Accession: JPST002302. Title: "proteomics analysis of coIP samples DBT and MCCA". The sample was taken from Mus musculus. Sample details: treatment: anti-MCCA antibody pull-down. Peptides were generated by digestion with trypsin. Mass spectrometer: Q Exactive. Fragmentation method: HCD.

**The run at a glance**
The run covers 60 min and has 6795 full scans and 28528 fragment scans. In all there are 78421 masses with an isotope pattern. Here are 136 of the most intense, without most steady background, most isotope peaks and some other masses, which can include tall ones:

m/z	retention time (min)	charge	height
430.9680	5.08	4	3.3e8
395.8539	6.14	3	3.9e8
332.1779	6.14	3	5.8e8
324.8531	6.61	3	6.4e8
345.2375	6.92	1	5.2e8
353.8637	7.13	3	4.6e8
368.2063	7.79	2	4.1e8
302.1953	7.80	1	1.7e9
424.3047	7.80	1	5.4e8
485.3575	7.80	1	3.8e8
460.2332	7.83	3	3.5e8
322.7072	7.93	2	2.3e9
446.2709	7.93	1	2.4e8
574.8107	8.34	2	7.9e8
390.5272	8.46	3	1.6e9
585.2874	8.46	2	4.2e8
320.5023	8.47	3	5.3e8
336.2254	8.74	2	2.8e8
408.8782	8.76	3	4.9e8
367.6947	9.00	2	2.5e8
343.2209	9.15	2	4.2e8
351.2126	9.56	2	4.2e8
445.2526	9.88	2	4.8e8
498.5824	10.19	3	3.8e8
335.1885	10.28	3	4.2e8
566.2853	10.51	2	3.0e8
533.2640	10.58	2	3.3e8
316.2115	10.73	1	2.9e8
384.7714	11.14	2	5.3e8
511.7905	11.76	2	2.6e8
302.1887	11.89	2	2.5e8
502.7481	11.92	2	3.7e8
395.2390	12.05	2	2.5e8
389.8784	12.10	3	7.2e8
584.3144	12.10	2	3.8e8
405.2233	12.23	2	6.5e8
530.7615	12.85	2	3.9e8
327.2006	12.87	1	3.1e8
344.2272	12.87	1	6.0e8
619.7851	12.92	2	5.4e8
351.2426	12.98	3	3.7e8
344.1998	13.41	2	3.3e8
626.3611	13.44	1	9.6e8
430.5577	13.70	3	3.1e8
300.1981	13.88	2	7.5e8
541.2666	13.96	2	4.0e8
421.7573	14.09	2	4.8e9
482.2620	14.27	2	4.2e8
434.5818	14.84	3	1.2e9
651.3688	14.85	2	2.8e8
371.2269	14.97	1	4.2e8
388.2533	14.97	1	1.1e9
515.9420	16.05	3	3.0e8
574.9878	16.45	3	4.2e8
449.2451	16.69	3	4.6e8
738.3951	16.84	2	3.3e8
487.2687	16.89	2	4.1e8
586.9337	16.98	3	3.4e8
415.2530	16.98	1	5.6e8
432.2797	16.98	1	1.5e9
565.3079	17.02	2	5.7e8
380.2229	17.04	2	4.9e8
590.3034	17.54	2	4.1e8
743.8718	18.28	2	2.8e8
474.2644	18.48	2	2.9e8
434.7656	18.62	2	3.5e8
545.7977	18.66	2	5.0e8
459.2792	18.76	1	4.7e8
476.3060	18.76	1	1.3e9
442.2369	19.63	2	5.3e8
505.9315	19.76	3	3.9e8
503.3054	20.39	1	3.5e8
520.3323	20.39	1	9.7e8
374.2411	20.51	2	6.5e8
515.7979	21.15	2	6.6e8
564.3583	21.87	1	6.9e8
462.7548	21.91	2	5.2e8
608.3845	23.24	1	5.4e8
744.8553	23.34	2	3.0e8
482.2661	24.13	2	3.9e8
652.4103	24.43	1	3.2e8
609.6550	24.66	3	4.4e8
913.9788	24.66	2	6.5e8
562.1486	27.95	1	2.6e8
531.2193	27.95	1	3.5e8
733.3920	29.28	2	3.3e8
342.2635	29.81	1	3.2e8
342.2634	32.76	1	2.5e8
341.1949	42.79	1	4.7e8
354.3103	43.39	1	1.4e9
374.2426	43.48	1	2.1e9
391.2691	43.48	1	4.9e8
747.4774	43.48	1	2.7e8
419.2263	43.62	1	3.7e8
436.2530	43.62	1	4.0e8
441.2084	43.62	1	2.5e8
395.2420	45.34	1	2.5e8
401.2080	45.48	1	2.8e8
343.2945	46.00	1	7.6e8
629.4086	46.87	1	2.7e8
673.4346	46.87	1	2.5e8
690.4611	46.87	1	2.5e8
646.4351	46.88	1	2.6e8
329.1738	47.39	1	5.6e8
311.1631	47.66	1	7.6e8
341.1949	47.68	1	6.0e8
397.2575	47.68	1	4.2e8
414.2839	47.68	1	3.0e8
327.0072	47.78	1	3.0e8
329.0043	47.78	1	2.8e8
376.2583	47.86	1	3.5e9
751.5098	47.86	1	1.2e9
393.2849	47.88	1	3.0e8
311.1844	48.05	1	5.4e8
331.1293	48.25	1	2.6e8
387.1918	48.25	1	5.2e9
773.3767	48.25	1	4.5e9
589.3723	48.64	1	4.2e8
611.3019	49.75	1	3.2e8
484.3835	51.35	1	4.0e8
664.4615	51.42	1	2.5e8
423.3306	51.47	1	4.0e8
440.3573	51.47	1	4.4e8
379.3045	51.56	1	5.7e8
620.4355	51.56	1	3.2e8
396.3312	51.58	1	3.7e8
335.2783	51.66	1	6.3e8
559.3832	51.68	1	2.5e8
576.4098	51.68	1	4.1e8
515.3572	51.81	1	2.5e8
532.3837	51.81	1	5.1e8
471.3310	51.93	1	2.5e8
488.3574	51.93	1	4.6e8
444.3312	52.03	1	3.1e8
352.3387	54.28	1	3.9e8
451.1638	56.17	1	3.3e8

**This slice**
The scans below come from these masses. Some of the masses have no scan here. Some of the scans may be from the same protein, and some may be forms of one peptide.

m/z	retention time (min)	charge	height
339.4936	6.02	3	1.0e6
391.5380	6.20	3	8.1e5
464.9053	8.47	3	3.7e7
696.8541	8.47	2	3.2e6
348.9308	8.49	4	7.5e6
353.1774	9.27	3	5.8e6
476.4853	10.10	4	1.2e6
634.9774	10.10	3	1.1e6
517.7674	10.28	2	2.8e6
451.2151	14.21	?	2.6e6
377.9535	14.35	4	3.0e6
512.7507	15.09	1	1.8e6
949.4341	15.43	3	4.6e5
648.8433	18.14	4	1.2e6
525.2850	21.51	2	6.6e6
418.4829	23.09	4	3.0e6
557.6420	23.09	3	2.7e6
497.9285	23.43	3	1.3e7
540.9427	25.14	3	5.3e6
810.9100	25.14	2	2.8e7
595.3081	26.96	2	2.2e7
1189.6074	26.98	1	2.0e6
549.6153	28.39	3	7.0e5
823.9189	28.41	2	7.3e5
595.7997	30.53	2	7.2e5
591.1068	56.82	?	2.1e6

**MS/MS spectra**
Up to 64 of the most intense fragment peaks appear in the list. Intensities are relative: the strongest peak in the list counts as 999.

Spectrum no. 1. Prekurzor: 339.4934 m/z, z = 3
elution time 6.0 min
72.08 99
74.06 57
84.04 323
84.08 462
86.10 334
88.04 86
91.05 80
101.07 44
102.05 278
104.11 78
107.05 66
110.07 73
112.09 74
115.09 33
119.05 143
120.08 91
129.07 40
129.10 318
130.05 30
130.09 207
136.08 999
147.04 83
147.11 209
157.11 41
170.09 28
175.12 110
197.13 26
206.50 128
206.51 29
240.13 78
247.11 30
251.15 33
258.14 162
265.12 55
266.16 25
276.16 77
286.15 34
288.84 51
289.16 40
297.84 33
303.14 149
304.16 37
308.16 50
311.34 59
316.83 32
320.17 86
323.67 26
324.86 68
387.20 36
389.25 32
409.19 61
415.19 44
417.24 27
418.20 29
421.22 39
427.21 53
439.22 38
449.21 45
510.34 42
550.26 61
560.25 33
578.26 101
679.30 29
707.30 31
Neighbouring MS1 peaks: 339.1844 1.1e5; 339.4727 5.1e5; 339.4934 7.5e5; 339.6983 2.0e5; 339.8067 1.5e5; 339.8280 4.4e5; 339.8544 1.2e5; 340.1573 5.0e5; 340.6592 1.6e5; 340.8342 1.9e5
Peptide: YREEYEK, probability 99%
What each peak is: 74.06 y1++, 84.04 imm(E-H2O), 84.08 imm(K-NH3), 102.05 imm(E), 112.09 imm(R-NH3), 129.10 y1-H2O, 130.09 y1-NH3, 136.08 imm(Y), 147.11 y1, 258.14 y2-H2O, 276.16 y2, 303.14 b2-NH3, 320.17 b2, 415.19 int REE, 418.20 y6-H2O++, 421.22 a3, 427.21 y6++, 439.22 y3, 449.21 b3, 550.26 a4, 560.25 b4-H2O, 578.26 b4

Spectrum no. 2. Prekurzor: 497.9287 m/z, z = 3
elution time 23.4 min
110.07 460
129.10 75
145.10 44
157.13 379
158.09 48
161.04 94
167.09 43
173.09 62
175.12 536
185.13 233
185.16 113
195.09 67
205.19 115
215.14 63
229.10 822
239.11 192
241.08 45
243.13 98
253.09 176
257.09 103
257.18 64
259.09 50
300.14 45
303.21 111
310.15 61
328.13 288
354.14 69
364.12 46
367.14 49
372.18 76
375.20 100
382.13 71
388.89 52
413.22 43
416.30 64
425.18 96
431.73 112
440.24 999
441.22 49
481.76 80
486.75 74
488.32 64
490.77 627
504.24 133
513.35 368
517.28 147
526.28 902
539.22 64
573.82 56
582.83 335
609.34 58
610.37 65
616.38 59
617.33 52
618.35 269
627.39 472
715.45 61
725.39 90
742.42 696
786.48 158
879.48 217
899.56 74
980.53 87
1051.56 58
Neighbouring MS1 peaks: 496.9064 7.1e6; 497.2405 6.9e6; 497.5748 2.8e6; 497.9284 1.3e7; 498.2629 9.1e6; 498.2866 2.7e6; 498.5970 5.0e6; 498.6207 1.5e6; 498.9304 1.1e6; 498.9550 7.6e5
Peptide: C[Pyro-carbamidomethyl]LALATHDNPLKR, probability 75%
What each peak is: 110.07 imm(H), 145.10 int AT-CO, 157.13 int LA-CO, 158.09 y1-NH3, 173.09 int AT, 175.12 y1, 185.13 int LA, 229.10 a2, 239.11 int TH, 253.09 int HD, 257.09 b2, 257.18 y4++, 300.14 a3, 303.21 y2, 310.15 int ATH, 328.13 b3, 354.14 int THD, 367.14 int HDN, 388.89 y10+++, 413.22 a4, 416.30 y3, 425.18 int ATHD, 431.73 y7-NH3++, 440.24 y7++, 441.22 b4, 481.76 y8-H2O++, 490.77 y8++, 513.35 y4, 517.28 y9-H2O++, 526.28 y9++, 573.82 y10-H2O++, 582.83 y10++, 609.34 y11-H2O++, 610.37 y5-NH3, 618.35 y11++, 627.39 y5, 725.39 y6-NH3, 742.42 y6, 879.48 y7, 980.53 y8, 1051.56 y9

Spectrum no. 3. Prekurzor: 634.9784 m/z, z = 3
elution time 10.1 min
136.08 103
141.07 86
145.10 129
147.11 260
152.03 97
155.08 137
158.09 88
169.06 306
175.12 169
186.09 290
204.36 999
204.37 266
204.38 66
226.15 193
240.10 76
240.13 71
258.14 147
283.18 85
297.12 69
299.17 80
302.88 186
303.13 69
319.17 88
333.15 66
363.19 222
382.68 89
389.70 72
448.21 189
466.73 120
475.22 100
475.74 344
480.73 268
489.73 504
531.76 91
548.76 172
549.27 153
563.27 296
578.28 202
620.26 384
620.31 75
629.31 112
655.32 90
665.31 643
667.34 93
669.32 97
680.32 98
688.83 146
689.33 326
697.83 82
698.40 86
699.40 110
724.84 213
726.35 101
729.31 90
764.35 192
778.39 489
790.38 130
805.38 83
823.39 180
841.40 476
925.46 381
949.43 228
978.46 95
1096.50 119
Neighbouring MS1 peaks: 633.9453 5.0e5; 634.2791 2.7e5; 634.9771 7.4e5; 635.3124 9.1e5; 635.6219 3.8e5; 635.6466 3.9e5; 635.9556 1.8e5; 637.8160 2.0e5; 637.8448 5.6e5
Peptide: ATGPKPDSSHFISGSASEK, probability 99%
What each peak is: 145.10 a2, 147.11 y1, 155.08 b2-H2O, 226.15 int PK, 258.14 y2-H2O, 283.18 int GPK, 303.13 int SGSA, 333.15 y7++, 363.19 y3, 389.70 y8++, 480.73 b10-H2O++, 489.73 b10++, 531.76 y10++, 563.27 b11++, 578.28 y6, 629.31 prec-NH3+++, 665.31 y7, 667.34 b7, 724.84 y14++, 726.35 b15-H2O++, 778.39 y8, 805.38 b17-H2O++, 823.39 b9-H2O, 841.40 b9, 925.46 y9, 978.46 b10

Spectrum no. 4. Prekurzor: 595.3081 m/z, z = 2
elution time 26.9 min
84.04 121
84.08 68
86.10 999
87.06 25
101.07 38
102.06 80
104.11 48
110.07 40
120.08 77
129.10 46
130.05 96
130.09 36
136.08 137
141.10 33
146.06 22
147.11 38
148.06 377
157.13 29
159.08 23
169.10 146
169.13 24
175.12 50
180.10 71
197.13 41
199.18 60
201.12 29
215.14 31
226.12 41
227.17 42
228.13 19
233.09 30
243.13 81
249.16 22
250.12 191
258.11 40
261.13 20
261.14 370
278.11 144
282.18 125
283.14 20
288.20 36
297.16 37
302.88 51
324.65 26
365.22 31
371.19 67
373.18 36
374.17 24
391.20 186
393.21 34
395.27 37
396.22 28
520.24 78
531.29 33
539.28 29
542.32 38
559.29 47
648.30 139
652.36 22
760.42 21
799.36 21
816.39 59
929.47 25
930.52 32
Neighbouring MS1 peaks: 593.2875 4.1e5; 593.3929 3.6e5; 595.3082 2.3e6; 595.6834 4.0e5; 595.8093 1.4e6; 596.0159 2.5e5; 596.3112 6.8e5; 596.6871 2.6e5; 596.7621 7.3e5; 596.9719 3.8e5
Peptide: NYLEQPAILE, probability 99%
What each peak is: 84.04 imm(E-H2O), 86.10 imm(L/I), 87.06 a1, 101.07 imm(Q), 102.06 imm(E), 130.05 y1-H2O, 136.08 imm(Y), 141.10 int PA-CO, 148.06 y1, 169.10 int PA, 199.18 int IL-CO, 226.12 int QP, 227.17 int IL, 243.13 y2-H2O, 250.12 a2, 258.11 int EQ, 261.14 y2, 278.11 b2, 282.18 int PAI, 297.16 int QPA, 371.19 int LEQ, 373.18 b3-H2O, 374.17 b3-NH3, 391.20 b3, 395.27 int PAIL, 520.24 b4, 542.32 y5, 648.30 b5, 652.36 y6-H2O, 799.36 b7-NH3, 816.39 b7, 929.47 b8

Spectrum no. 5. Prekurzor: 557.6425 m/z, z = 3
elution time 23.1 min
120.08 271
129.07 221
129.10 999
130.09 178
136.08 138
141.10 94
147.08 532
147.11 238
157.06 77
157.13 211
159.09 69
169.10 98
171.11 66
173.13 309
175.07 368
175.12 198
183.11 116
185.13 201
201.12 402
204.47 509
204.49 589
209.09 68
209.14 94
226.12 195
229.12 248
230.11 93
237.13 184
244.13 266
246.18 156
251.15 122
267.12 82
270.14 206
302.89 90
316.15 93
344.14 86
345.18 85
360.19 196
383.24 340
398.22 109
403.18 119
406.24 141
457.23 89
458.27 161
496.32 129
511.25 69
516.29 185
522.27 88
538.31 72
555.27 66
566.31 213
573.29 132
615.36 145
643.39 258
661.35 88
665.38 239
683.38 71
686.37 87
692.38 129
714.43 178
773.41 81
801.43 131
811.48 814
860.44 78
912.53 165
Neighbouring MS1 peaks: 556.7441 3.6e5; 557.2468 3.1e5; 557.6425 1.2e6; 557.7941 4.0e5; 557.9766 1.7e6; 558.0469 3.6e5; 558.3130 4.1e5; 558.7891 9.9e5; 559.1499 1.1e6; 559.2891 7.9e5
Peptide: SSLDLDKTPAFLHVK, probability 99%
What each peak is: 120.08 imm(F), 129.10 y1-H2O, 130.09 y1-NH3, 147.08 a2, 147.11 y1, 157.06 b2-H2O, 175.07 b2, 246.18 y2, 270.14 b3-H2O, 316.15 int SLD, 344.14 int DLD, 345.18 int DKT, 383.24 y3, 398.22 int FLH, 403.18 b4, 406.24 y7++, 457.23 int LDLD, 496.32 y4, 566.31 int PAFLH, 643.39 y5, 665.38 int PAFLHV, 683.38 y12-H2O++, 692.38 y12++, 714.43 y6, 811.48 y7, 860.44 b8, 912.53 y8

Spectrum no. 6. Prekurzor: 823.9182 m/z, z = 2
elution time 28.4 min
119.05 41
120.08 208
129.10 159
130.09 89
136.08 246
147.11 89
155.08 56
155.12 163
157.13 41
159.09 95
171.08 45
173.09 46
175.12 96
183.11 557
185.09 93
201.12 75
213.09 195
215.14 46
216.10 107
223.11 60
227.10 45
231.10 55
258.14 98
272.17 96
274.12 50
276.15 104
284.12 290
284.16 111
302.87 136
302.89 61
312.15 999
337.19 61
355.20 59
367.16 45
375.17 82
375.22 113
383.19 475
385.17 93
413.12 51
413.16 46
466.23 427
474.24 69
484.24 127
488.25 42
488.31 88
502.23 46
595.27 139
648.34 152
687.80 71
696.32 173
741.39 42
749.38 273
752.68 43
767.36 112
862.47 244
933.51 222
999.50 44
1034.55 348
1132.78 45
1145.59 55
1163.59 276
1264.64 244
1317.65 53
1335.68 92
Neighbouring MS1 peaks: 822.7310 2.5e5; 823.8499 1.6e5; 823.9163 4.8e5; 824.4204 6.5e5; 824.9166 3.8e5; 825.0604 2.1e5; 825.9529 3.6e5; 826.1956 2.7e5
Peptide: [Delta:H(2)C(2)]-VGEATETALTC[Carbamidomethyl]LVEK, probability 90%
What each peak is: 129.10 y1-H2O, 130.09 y1-NH3, 147.11 y1, 155.08 int AT-H2O, 155.12 a2, 173.09 int AT, 183.11 b2, 213.09 int TE-H2O, 215.14 int LT, 231.10 int TE, 258.14 y2-H2O, 274.12 int C[Carbamidomethyl]L, 276.15 y2, 284.16 a3, 312.15 b3, 355.20 a4, 375.17 int LTC[Carbamidomethyl], 375.22 y3, 383.19 b4, 466.23 b5-H2O, 474.24 int TC[Carbamidomethyl]LV, 484.24 b5, 488.25 int LTC[Carbamidomethyl]L, 488.31 y4, 502.23 int C[Carbamidomethyl]LVE, 595.27 b6-H2O, 648.34 y5, 696.32 b7-H2O, 749.38 y6, 767.36 b8-H2O, 862.47 y7, 933.51 y8, 999.50 b10, 1034.55 y9, 1145.59 y10-H2O, 1163.59 y10, 1264.64 y11, 1335.68 y12

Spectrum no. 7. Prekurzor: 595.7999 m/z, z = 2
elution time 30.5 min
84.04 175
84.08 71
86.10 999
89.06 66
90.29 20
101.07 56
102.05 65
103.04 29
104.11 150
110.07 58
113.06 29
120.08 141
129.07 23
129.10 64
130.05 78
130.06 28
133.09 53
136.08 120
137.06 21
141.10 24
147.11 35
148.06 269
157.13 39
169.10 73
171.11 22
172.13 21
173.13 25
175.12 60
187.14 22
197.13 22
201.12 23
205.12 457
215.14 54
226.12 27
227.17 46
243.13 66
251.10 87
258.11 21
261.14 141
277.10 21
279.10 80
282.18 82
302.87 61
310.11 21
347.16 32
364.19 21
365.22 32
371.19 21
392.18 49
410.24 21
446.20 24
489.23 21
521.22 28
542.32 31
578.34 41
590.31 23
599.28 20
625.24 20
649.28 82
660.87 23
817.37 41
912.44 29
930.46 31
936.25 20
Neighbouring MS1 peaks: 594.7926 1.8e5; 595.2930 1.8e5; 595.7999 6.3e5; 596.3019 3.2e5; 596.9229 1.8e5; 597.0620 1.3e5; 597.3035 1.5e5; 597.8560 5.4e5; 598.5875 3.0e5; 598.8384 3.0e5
Against scan 4, this peptide measures about 0.98 Da heavier. Shared peaks include that scan's y1, y2 and y5. Shifted by that mass: scan 4's b2 to 279.10, b3 to 392.18, b4 to 521.22, b5 to 649.28, b7 to 817.37.
Peptide: N[Deamidated]YLEQPAILE, probability 98%
What each peak is: 84.04 imm(E-H2O), 86.10 imm(L/I), 101.07 imm(Q), 102.05 imm(E), 130.05 y1-H2O, 136.08 imm(Y), 141.10 int PA-CO, 148.06 y1, 169.10 int PA, 226.12 int QP, 227.17 int IL, 243.13 y2-H2O, 251.10 a2, 258.11 int EQ, 261.14 y2, 279.10 b2, 282.18 int PAI, 364.19 a3, 371.19 int LEQ, 392.18 b3, 410.24 int QPAI, 521.22 b4, 542.32 y5, 649.28 b5, 817.37 b7, 912.44 b8-H2O, 930.46 b8

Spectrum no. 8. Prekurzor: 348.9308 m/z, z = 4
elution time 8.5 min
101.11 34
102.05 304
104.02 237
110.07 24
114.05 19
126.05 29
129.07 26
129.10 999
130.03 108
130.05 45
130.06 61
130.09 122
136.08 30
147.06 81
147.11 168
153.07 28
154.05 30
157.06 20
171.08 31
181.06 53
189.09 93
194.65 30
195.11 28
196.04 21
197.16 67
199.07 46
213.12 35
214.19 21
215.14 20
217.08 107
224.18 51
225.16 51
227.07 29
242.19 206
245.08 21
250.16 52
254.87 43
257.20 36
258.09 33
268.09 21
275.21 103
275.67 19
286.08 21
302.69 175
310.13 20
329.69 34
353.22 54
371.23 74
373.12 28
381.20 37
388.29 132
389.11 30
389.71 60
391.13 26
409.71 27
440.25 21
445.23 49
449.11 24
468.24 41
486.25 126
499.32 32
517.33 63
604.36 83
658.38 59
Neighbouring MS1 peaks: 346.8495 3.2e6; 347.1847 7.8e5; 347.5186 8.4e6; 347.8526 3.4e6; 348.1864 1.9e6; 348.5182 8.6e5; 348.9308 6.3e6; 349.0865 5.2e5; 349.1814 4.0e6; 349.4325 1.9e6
Peptide: KLEDEC[Carbamidomethyl]TELKK, probability 99%
What each peak is: 101.11 a1, 102.05 imm(E), 129.10 y1-H2O, 130.09 y1-NH3, 147.11 y1, 194.65 y3++, 214.19 a2, 224.18 b2-H2O, 225.16 b2-NH3, 242.19 b2, 250.16 y4-H2O++, 257.20 y2-H2O, 275.21 y2, 353.22 b3-H2O, 371.23 b3, 373.12 int EC[Carbamidomethyl]T-H2O, 381.20 y6-NH3++, 388.29 y3, 389.71 y6++, 391.13 int EC[Carbamidomethyl]T, 445.23 y7-H2O++, 468.24 b4-H2O, 486.25 b4, 499.32 y4-H2O, 517.33 y4

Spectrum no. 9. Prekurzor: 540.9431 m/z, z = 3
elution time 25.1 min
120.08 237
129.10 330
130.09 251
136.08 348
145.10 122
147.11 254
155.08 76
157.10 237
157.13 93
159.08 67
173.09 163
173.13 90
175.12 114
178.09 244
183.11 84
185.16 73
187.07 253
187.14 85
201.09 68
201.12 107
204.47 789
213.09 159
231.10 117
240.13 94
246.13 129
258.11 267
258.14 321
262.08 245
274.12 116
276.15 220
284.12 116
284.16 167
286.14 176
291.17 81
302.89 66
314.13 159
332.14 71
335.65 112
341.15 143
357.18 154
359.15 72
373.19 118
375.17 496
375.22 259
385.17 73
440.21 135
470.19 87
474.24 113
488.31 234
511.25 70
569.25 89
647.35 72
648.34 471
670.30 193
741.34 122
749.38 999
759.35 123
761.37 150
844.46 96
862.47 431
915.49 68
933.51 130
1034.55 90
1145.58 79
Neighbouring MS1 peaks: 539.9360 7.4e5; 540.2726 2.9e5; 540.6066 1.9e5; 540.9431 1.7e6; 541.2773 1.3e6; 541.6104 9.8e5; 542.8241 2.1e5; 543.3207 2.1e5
Relative to scan 6, this peptide measures about 26.01 Da lighter. Shared peaks include scan 6's y2, y3, y4, y5, y6, y7, y8 and y9. Moved by the same mass: scan 6's b2 to 157.10, b3 to 286.14, b4 to 357.18.
Peptide: VGEATETALTC[Carbamidomethyl]LVEK, probability 99%
What each peak is: 129.10 a2, 130.09 y1-NH3, 145.10 int AT-CO, 147.11 y1, 155.08 int AT-H2O, 157.10 b2, 159.08 int GE-CO, 173.09 int AT, 187.07 int GE, 201.09 int EA, 213.09 int TE-H2O, 231.10 int TE, 246.13 int C[Carbamidomethyl]L-CO, 258.11 int GEA, 258.14 a3, 262.08 int TC[Carbamidomethyl], 274.12 int C[Carbamidomethyl]L, 276.15 y2, 286.14 b3, 314.13 int TET-H2O, 332.14 int TET, 357.18 b4, 359.15 int GEAT, 373.19 int C[Carbamidomethyl]LV, 375.17 int LTC[Carbamidomethyl], 375.22 y3, 440.21 b5-H2O, 474.24 int TC[Carbamidomethyl]LV, 488.31 y4, 569.25 b6-H2O, 648.34 y5, 670.30 b7-H2O, 741.34 b8-H2O, 749.38 y6, 759.35 b8, 761.37 y14++, 844.46 y7-H2O, 862.47 y7, 915.49 y8-H2O, 933.51 y8, 1034.55 y9, 1145.58 y10-H2O

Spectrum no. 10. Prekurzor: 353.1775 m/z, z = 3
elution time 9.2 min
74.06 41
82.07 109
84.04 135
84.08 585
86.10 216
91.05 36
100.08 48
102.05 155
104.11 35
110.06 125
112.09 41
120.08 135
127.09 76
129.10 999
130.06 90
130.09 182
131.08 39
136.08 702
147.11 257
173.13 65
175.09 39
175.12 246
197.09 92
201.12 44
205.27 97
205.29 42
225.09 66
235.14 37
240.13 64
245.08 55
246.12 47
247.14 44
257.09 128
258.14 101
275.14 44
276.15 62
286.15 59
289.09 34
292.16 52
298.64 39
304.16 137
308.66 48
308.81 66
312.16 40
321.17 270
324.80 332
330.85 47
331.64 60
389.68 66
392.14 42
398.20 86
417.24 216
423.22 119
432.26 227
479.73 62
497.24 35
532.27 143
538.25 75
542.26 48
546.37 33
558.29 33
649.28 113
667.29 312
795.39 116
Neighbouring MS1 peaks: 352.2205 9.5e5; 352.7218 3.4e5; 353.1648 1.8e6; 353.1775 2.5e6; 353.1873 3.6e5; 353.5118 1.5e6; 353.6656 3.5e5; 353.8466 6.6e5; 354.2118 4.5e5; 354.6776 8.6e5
Peptide: VYKEDFEK, probability 99%
What each peak is: 74.06 y1++, 84.04 imm(E-H2O), 84.08 imm(K-NH3), 102.05 imm(E), 120.08 imm(F), 129.10 y1-H2O, 130.09 y1-NH3, 136.08 imm(Y), 147.11 y1, 235.14 a2, 258.14 y2-H2O, 276.15 y2, 389.68 y6-NH3++, 392.14 int EDF, 398.20 y6++, 423.22 y3, 479.73 y7++, 538.25 y4, 649.28 y5-H2O, 667.29 y5, 795.39 y6

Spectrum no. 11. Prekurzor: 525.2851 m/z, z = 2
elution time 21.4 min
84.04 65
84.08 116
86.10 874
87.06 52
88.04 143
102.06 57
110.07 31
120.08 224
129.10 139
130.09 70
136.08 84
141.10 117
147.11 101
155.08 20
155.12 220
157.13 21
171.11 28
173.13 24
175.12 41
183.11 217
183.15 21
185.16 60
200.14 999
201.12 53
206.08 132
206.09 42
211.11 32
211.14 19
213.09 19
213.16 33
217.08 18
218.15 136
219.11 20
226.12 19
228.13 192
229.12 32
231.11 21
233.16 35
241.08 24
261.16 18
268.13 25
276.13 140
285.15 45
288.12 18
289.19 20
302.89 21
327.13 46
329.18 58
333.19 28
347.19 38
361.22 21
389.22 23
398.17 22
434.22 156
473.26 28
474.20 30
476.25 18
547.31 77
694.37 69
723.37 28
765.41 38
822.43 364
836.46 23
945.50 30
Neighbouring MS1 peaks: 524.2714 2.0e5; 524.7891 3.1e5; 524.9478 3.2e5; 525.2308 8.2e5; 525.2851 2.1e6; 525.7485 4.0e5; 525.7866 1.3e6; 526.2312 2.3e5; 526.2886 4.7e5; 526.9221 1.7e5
Peptide: NIGAFISEAK, probability 99%
What each peak is: 84.04 imm(E-H2O), 84.08 imm(K-NH3), 86.10 imm(L/I), 87.06 a1, 102.06 imm(E), 120.08 imm(F), 129.10 y1-H2O, 130.09 y1-NH3, 147.11 y1, 171.11 int IG, 200.14 a2, 201.12 y2-NH3, 211.11 b2-NH3, 217.08 int SE, 218.15 y2, 219.11 int AF, 228.13 b2, 233.16 int FI-CO, 261.16 int FI, 268.13 b3-NH3, 276.13 int GAF, 285.15 b3, 288.12 int SEA, 329.18 y3-H2O, 347.19 y3, 389.22 int IGAF, 434.22 y4, 547.31 y5, 694.37 y6, 765.41 y7, 822.43 y8

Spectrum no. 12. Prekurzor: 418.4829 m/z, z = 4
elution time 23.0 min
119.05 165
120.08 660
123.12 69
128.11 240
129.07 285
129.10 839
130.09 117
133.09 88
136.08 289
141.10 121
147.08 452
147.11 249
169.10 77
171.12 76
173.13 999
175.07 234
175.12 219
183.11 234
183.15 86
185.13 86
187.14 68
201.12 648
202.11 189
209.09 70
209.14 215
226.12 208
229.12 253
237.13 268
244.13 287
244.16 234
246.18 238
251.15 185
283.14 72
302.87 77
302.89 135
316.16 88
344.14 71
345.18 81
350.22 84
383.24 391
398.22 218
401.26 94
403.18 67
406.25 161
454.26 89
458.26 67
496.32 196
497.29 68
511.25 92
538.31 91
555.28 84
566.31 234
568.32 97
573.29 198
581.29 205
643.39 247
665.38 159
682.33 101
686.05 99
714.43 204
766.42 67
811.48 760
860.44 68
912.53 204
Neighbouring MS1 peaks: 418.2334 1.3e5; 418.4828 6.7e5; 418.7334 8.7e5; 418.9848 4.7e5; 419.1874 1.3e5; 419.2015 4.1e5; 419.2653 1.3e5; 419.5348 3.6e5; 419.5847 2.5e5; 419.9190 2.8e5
The same neutral mass as scan 5, at another charge and at about the same time. Recurring here: scan 5's y2, y3, y4, y5, y6, y7, y7++ and y8.
Peptide: SSLDLDKTPAFLHVK, probability 99%
What each peak is: 120.08 imm(F), 129.10 y1-H2O, 130.09 y1-NH3, 147.08 a2, 147.11 y1, 175.07 b2, 246.18 y2, 316.16 int PAF, 344.14 int DLD, 345.18 int DKT, 350.22 int LHV, 383.24 y3, 398.22 int FLH, 403.18 b4, 406.25 y7++, 458.26 int LDKT, 496.32 y4, 497.29 int FLHV, 566.31 int PAFLH, 643.39 y5, 665.38 int PAFLHV, 714.43 y6, 811.48 y7, 860.44 b8, 912.53 y8

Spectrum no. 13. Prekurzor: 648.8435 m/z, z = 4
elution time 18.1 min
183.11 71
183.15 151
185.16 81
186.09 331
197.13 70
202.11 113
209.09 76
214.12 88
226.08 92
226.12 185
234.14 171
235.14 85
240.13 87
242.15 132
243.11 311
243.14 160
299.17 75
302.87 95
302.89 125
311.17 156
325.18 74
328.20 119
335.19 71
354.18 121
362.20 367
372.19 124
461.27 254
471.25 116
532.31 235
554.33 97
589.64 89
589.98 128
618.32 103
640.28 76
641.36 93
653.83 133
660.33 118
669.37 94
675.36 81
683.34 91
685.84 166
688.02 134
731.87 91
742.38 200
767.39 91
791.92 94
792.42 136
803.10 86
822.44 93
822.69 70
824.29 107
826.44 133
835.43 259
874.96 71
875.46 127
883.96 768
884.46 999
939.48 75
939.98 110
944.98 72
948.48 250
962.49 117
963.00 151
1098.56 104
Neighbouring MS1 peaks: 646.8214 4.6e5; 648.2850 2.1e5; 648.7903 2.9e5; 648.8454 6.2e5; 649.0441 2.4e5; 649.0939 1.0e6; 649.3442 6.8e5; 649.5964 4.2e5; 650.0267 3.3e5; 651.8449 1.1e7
Peptide: GQGIVNKEPSVIGRPDFEHAVGASK, probability 99%
What each peak is: 186.09 b2, 214.12 int VN, 226.08 b3-NH3, 234.14 y2, 243.11 b3, 243.14 int NK, 299.17 int QGI, 335.19 y7++, 354.18 y10+++, 362.20 y4, 372.19 int NKE, 461.27 y5, 471.25 int VNKE, 532.31 y6, 589.64 y17+++, 589.98 y17+++ iso1, 669.37 y7, 675.36 y19+++, 685.84 y13++, 742.38 y14++, 791.92 y15++, 792.42 y15++ iso1, 803.10 y23+++, 826.44 b8, 835.43 y16++, 874.96 y17-H2O++, 875.46 y17-H2O++ iso1, 883.96 y17++, 884.46 y17++ iso1, 939.48 y18-H2O++, 939.98 y18-NH3++, 948.48 y18++, 962.49 b18++, 963.00 b18++ iso1

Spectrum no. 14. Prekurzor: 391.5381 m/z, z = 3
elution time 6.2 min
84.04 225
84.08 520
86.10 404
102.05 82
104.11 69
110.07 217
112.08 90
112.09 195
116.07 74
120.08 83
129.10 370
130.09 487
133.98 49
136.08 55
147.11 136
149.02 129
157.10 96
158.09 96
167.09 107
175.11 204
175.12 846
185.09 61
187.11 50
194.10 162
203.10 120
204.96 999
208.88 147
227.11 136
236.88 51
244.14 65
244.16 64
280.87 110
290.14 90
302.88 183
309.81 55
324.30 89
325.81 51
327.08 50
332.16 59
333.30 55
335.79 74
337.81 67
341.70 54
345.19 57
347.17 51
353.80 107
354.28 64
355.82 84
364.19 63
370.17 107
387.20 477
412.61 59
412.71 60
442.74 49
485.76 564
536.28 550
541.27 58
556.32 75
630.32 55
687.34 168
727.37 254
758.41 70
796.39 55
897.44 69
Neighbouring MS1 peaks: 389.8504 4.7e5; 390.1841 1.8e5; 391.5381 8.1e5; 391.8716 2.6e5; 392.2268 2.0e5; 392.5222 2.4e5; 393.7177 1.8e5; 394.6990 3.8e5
Peptide: TTPSPGRQNSK, probability 85%
What each peak is: 84.04 imm(Q-NH3), 84.08 imm(K-NH3), 112.09 imm(R-NH3), 129.10 y1-H2O, 130.09 y1-NH3, 147.11 y1, 175.11 a2, 185.09 b2-H2O, 203.10 b2, 345.19 y6++, 485.76 y9++, 536.28 y10++

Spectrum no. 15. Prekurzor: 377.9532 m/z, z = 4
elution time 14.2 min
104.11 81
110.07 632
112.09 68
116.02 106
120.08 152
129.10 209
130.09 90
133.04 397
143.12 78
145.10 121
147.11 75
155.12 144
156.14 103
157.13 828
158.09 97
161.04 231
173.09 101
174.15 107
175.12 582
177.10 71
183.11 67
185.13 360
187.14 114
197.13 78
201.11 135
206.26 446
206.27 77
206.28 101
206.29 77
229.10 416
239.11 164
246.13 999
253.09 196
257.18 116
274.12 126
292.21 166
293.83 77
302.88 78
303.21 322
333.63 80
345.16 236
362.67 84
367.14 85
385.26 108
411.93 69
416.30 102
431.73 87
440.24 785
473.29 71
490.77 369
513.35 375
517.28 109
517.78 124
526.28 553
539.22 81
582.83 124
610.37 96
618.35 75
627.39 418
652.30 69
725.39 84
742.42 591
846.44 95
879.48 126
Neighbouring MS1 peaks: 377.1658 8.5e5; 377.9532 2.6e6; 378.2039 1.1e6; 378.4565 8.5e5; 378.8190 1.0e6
Peptide: C[Carbamidomethyl]LALATHDNPLKR, probability 90%
What each peak is: 110.07 imm(H), 112.09 imm(R-NH3), 133.04 a1, 145.10 int AT-CO, 157.13 int LA-CO, 158.09 y1-NH3, 173.09 int AT, 175.12 y1, 185.13 int LA, 239.11 int TH, 246.13 a2, 253.09 int HD, 257.18 y4++, 274.12 b2, 293.83 y7+++, 303.21 y2, 345.16 b3, 367.14 int HDN, 416.30 y3, 431.73 y7-NH3++, 440.24 y7++, 490.77 y8++, 513.35 y4, 517.28 y9-H2O++, 517.78 y9-NH3++, 526.28 y9++, 582.83 y10++, 610.37 y5-NH3, 618.35 y11++, 627.39 y5, 725.39 y6-NH3, 742.42 y6, 879.48 y7

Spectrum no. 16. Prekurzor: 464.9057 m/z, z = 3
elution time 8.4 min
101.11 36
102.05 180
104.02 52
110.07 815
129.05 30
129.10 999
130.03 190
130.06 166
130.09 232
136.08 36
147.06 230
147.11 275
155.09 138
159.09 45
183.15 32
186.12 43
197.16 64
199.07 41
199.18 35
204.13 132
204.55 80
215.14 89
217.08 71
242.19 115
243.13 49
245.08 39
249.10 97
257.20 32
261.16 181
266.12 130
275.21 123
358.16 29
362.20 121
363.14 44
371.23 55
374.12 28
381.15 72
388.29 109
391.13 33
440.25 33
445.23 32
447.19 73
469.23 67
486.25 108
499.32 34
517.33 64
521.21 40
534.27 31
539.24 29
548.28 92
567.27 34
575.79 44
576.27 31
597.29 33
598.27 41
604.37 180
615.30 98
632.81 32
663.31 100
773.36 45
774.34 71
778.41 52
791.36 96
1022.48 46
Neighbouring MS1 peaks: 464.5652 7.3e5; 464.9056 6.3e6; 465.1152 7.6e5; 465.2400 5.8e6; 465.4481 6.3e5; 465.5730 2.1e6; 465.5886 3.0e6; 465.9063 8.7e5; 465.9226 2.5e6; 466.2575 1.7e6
Same neutral mass as scan 8, in a different charge state and at about the same time. Shared peaks include that scan's b2, b3, b4, y1, y2, y3 and y4.
Peptide: KLEDEC[Carbamidomethyl]TELKK, probability 99%
What each peak is: 101.11 a1, 102.05 imm(E), 129.10 y1-H2O, 130.09 y1-NH3, 147.11 y1, 242.19 b2, 257.20 y2-H2O, 275.21 y2, 358.16 int LED, 371.23 b3, 374.12 int EDE, 388.29 y3, 391.13 int EC[Carbamidomethyl]T, 445.23 y7-H2O++, 469.23 b4-NH3, 486.25 b4, 499.32 y4-H2O, 517.33 y4, 576.27 y9++, 597.29 b5-H2O, 598.27 b5-NH3, 615.30 b5, 632.81 y10++, 778.41 y6, 1022.48 y8

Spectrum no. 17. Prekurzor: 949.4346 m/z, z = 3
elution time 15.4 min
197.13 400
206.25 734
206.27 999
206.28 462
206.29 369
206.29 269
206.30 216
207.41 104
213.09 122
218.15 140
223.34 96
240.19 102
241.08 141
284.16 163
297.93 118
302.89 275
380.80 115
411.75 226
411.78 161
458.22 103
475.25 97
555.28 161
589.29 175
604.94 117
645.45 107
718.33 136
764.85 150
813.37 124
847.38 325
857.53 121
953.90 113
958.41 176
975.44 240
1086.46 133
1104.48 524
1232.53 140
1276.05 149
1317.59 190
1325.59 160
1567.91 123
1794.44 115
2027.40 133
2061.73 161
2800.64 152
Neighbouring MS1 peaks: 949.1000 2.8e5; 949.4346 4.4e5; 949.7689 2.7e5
Peptide: VPVSGDVKEETEEENVEQEENQEAK selected as M+1, probability 85%
What each peak is: 197.13 b2, 218.15 y2, 284.16 int PVS, 458.22 y4-NH3, 475.25 y4, 555.28 b6, 589.29 y5, 718.33 y6, 764.85 b14++, 813.37 b15-NH3++, 847.38 y7, 958.41 y8-NH3, 975.44 y8, 1086.46 y9-H2O, 1104.48 y9, 1317.59 y11

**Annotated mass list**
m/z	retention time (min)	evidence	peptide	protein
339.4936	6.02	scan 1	YREEYEK	Nebl
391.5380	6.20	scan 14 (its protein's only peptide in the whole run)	TTPSPGRQNSK	Ncoa6 (rests on one peptide)
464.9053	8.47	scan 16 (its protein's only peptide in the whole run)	KLEDEC[Carbamidomethyl]TELKK	Myh7b (rests on one peptide)
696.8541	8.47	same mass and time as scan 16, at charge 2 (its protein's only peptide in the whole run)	KLEDEC[Carbamidomethyl]TELKK	Myh7b (rests on one peptide)
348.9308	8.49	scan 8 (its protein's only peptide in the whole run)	KLEDEC[Carbamidomethyl]TELKK	Myh7b (rests on one peptide)
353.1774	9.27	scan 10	VYKEDFEK	Nebl
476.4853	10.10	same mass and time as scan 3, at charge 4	ATGPKPDSSHFISGSASEK	Lmo7
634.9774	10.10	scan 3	ATGPKPDSSHFISGSASEK	Lmo7
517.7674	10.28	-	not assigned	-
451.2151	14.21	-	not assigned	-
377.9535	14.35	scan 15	C[Carbamidomethyl]LALATHDNPLKR	Atp2a2
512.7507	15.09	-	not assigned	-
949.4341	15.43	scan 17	VPVSGDVKEETEEENVEQEENQEAK selected as M+1	Nebl
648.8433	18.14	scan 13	GQGIVNKEPSVIGRPDFEHAVGASK	Nebl
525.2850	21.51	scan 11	NIGAFISEAK	Nebl
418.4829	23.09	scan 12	SSLDLDKTPAFLHVK	Nebl
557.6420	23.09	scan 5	SSLDLDKTPAFLHVK	Nebl
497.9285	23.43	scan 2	C[Pyro-carbamidomethyl]LALATHDNPLKR (uncertain)	Atp2a2, if the peptide is right
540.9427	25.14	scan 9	VGEATETALTC[Carbamidomethyl]LVEK	Atp2a2 (or a close relative)
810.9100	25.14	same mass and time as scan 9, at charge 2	VGEATETALTC[Carbamidomethyl]LVEK	Atp2a2 (or a close relative)
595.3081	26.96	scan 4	NYLEQPAILE	a variant or close relative of Atp2a2
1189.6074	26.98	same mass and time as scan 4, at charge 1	NYLEQPAILE	a variant or close relative of Atp2a2
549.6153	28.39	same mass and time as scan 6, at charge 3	[Delta:H(2)C(2)]-VGEATETALTC[Carbamidomethyl]LVEK	Atp2a2 (or a close relative)
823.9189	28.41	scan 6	[Delta:H(2)C(2)]-VGEATETALTC[Carbamidomethyl]LVEK	Atp2a2 (or a close relative)
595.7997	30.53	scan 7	N[Deamidated]YLEQPAILE	a variant or close relative of Atp2a2
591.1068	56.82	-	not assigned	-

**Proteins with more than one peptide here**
- Scans 1, 5, 10, 11, 12, 13 and 17: 6 peptides of Nebulette (Nebl, B7ZCI2). These scans cover residues 3-27, 79-88, 200-224, 339-345, 374-381 and 387-401 of its 1014 residues.
- Scans 4, 6, 7, 9 and 15: 3 peptides of Sarcoplasmic/endoplasmic reticulum calcium ATPase 2 (Atp2a2, O55143) or of its close relatives. Scan 2 may belong here too.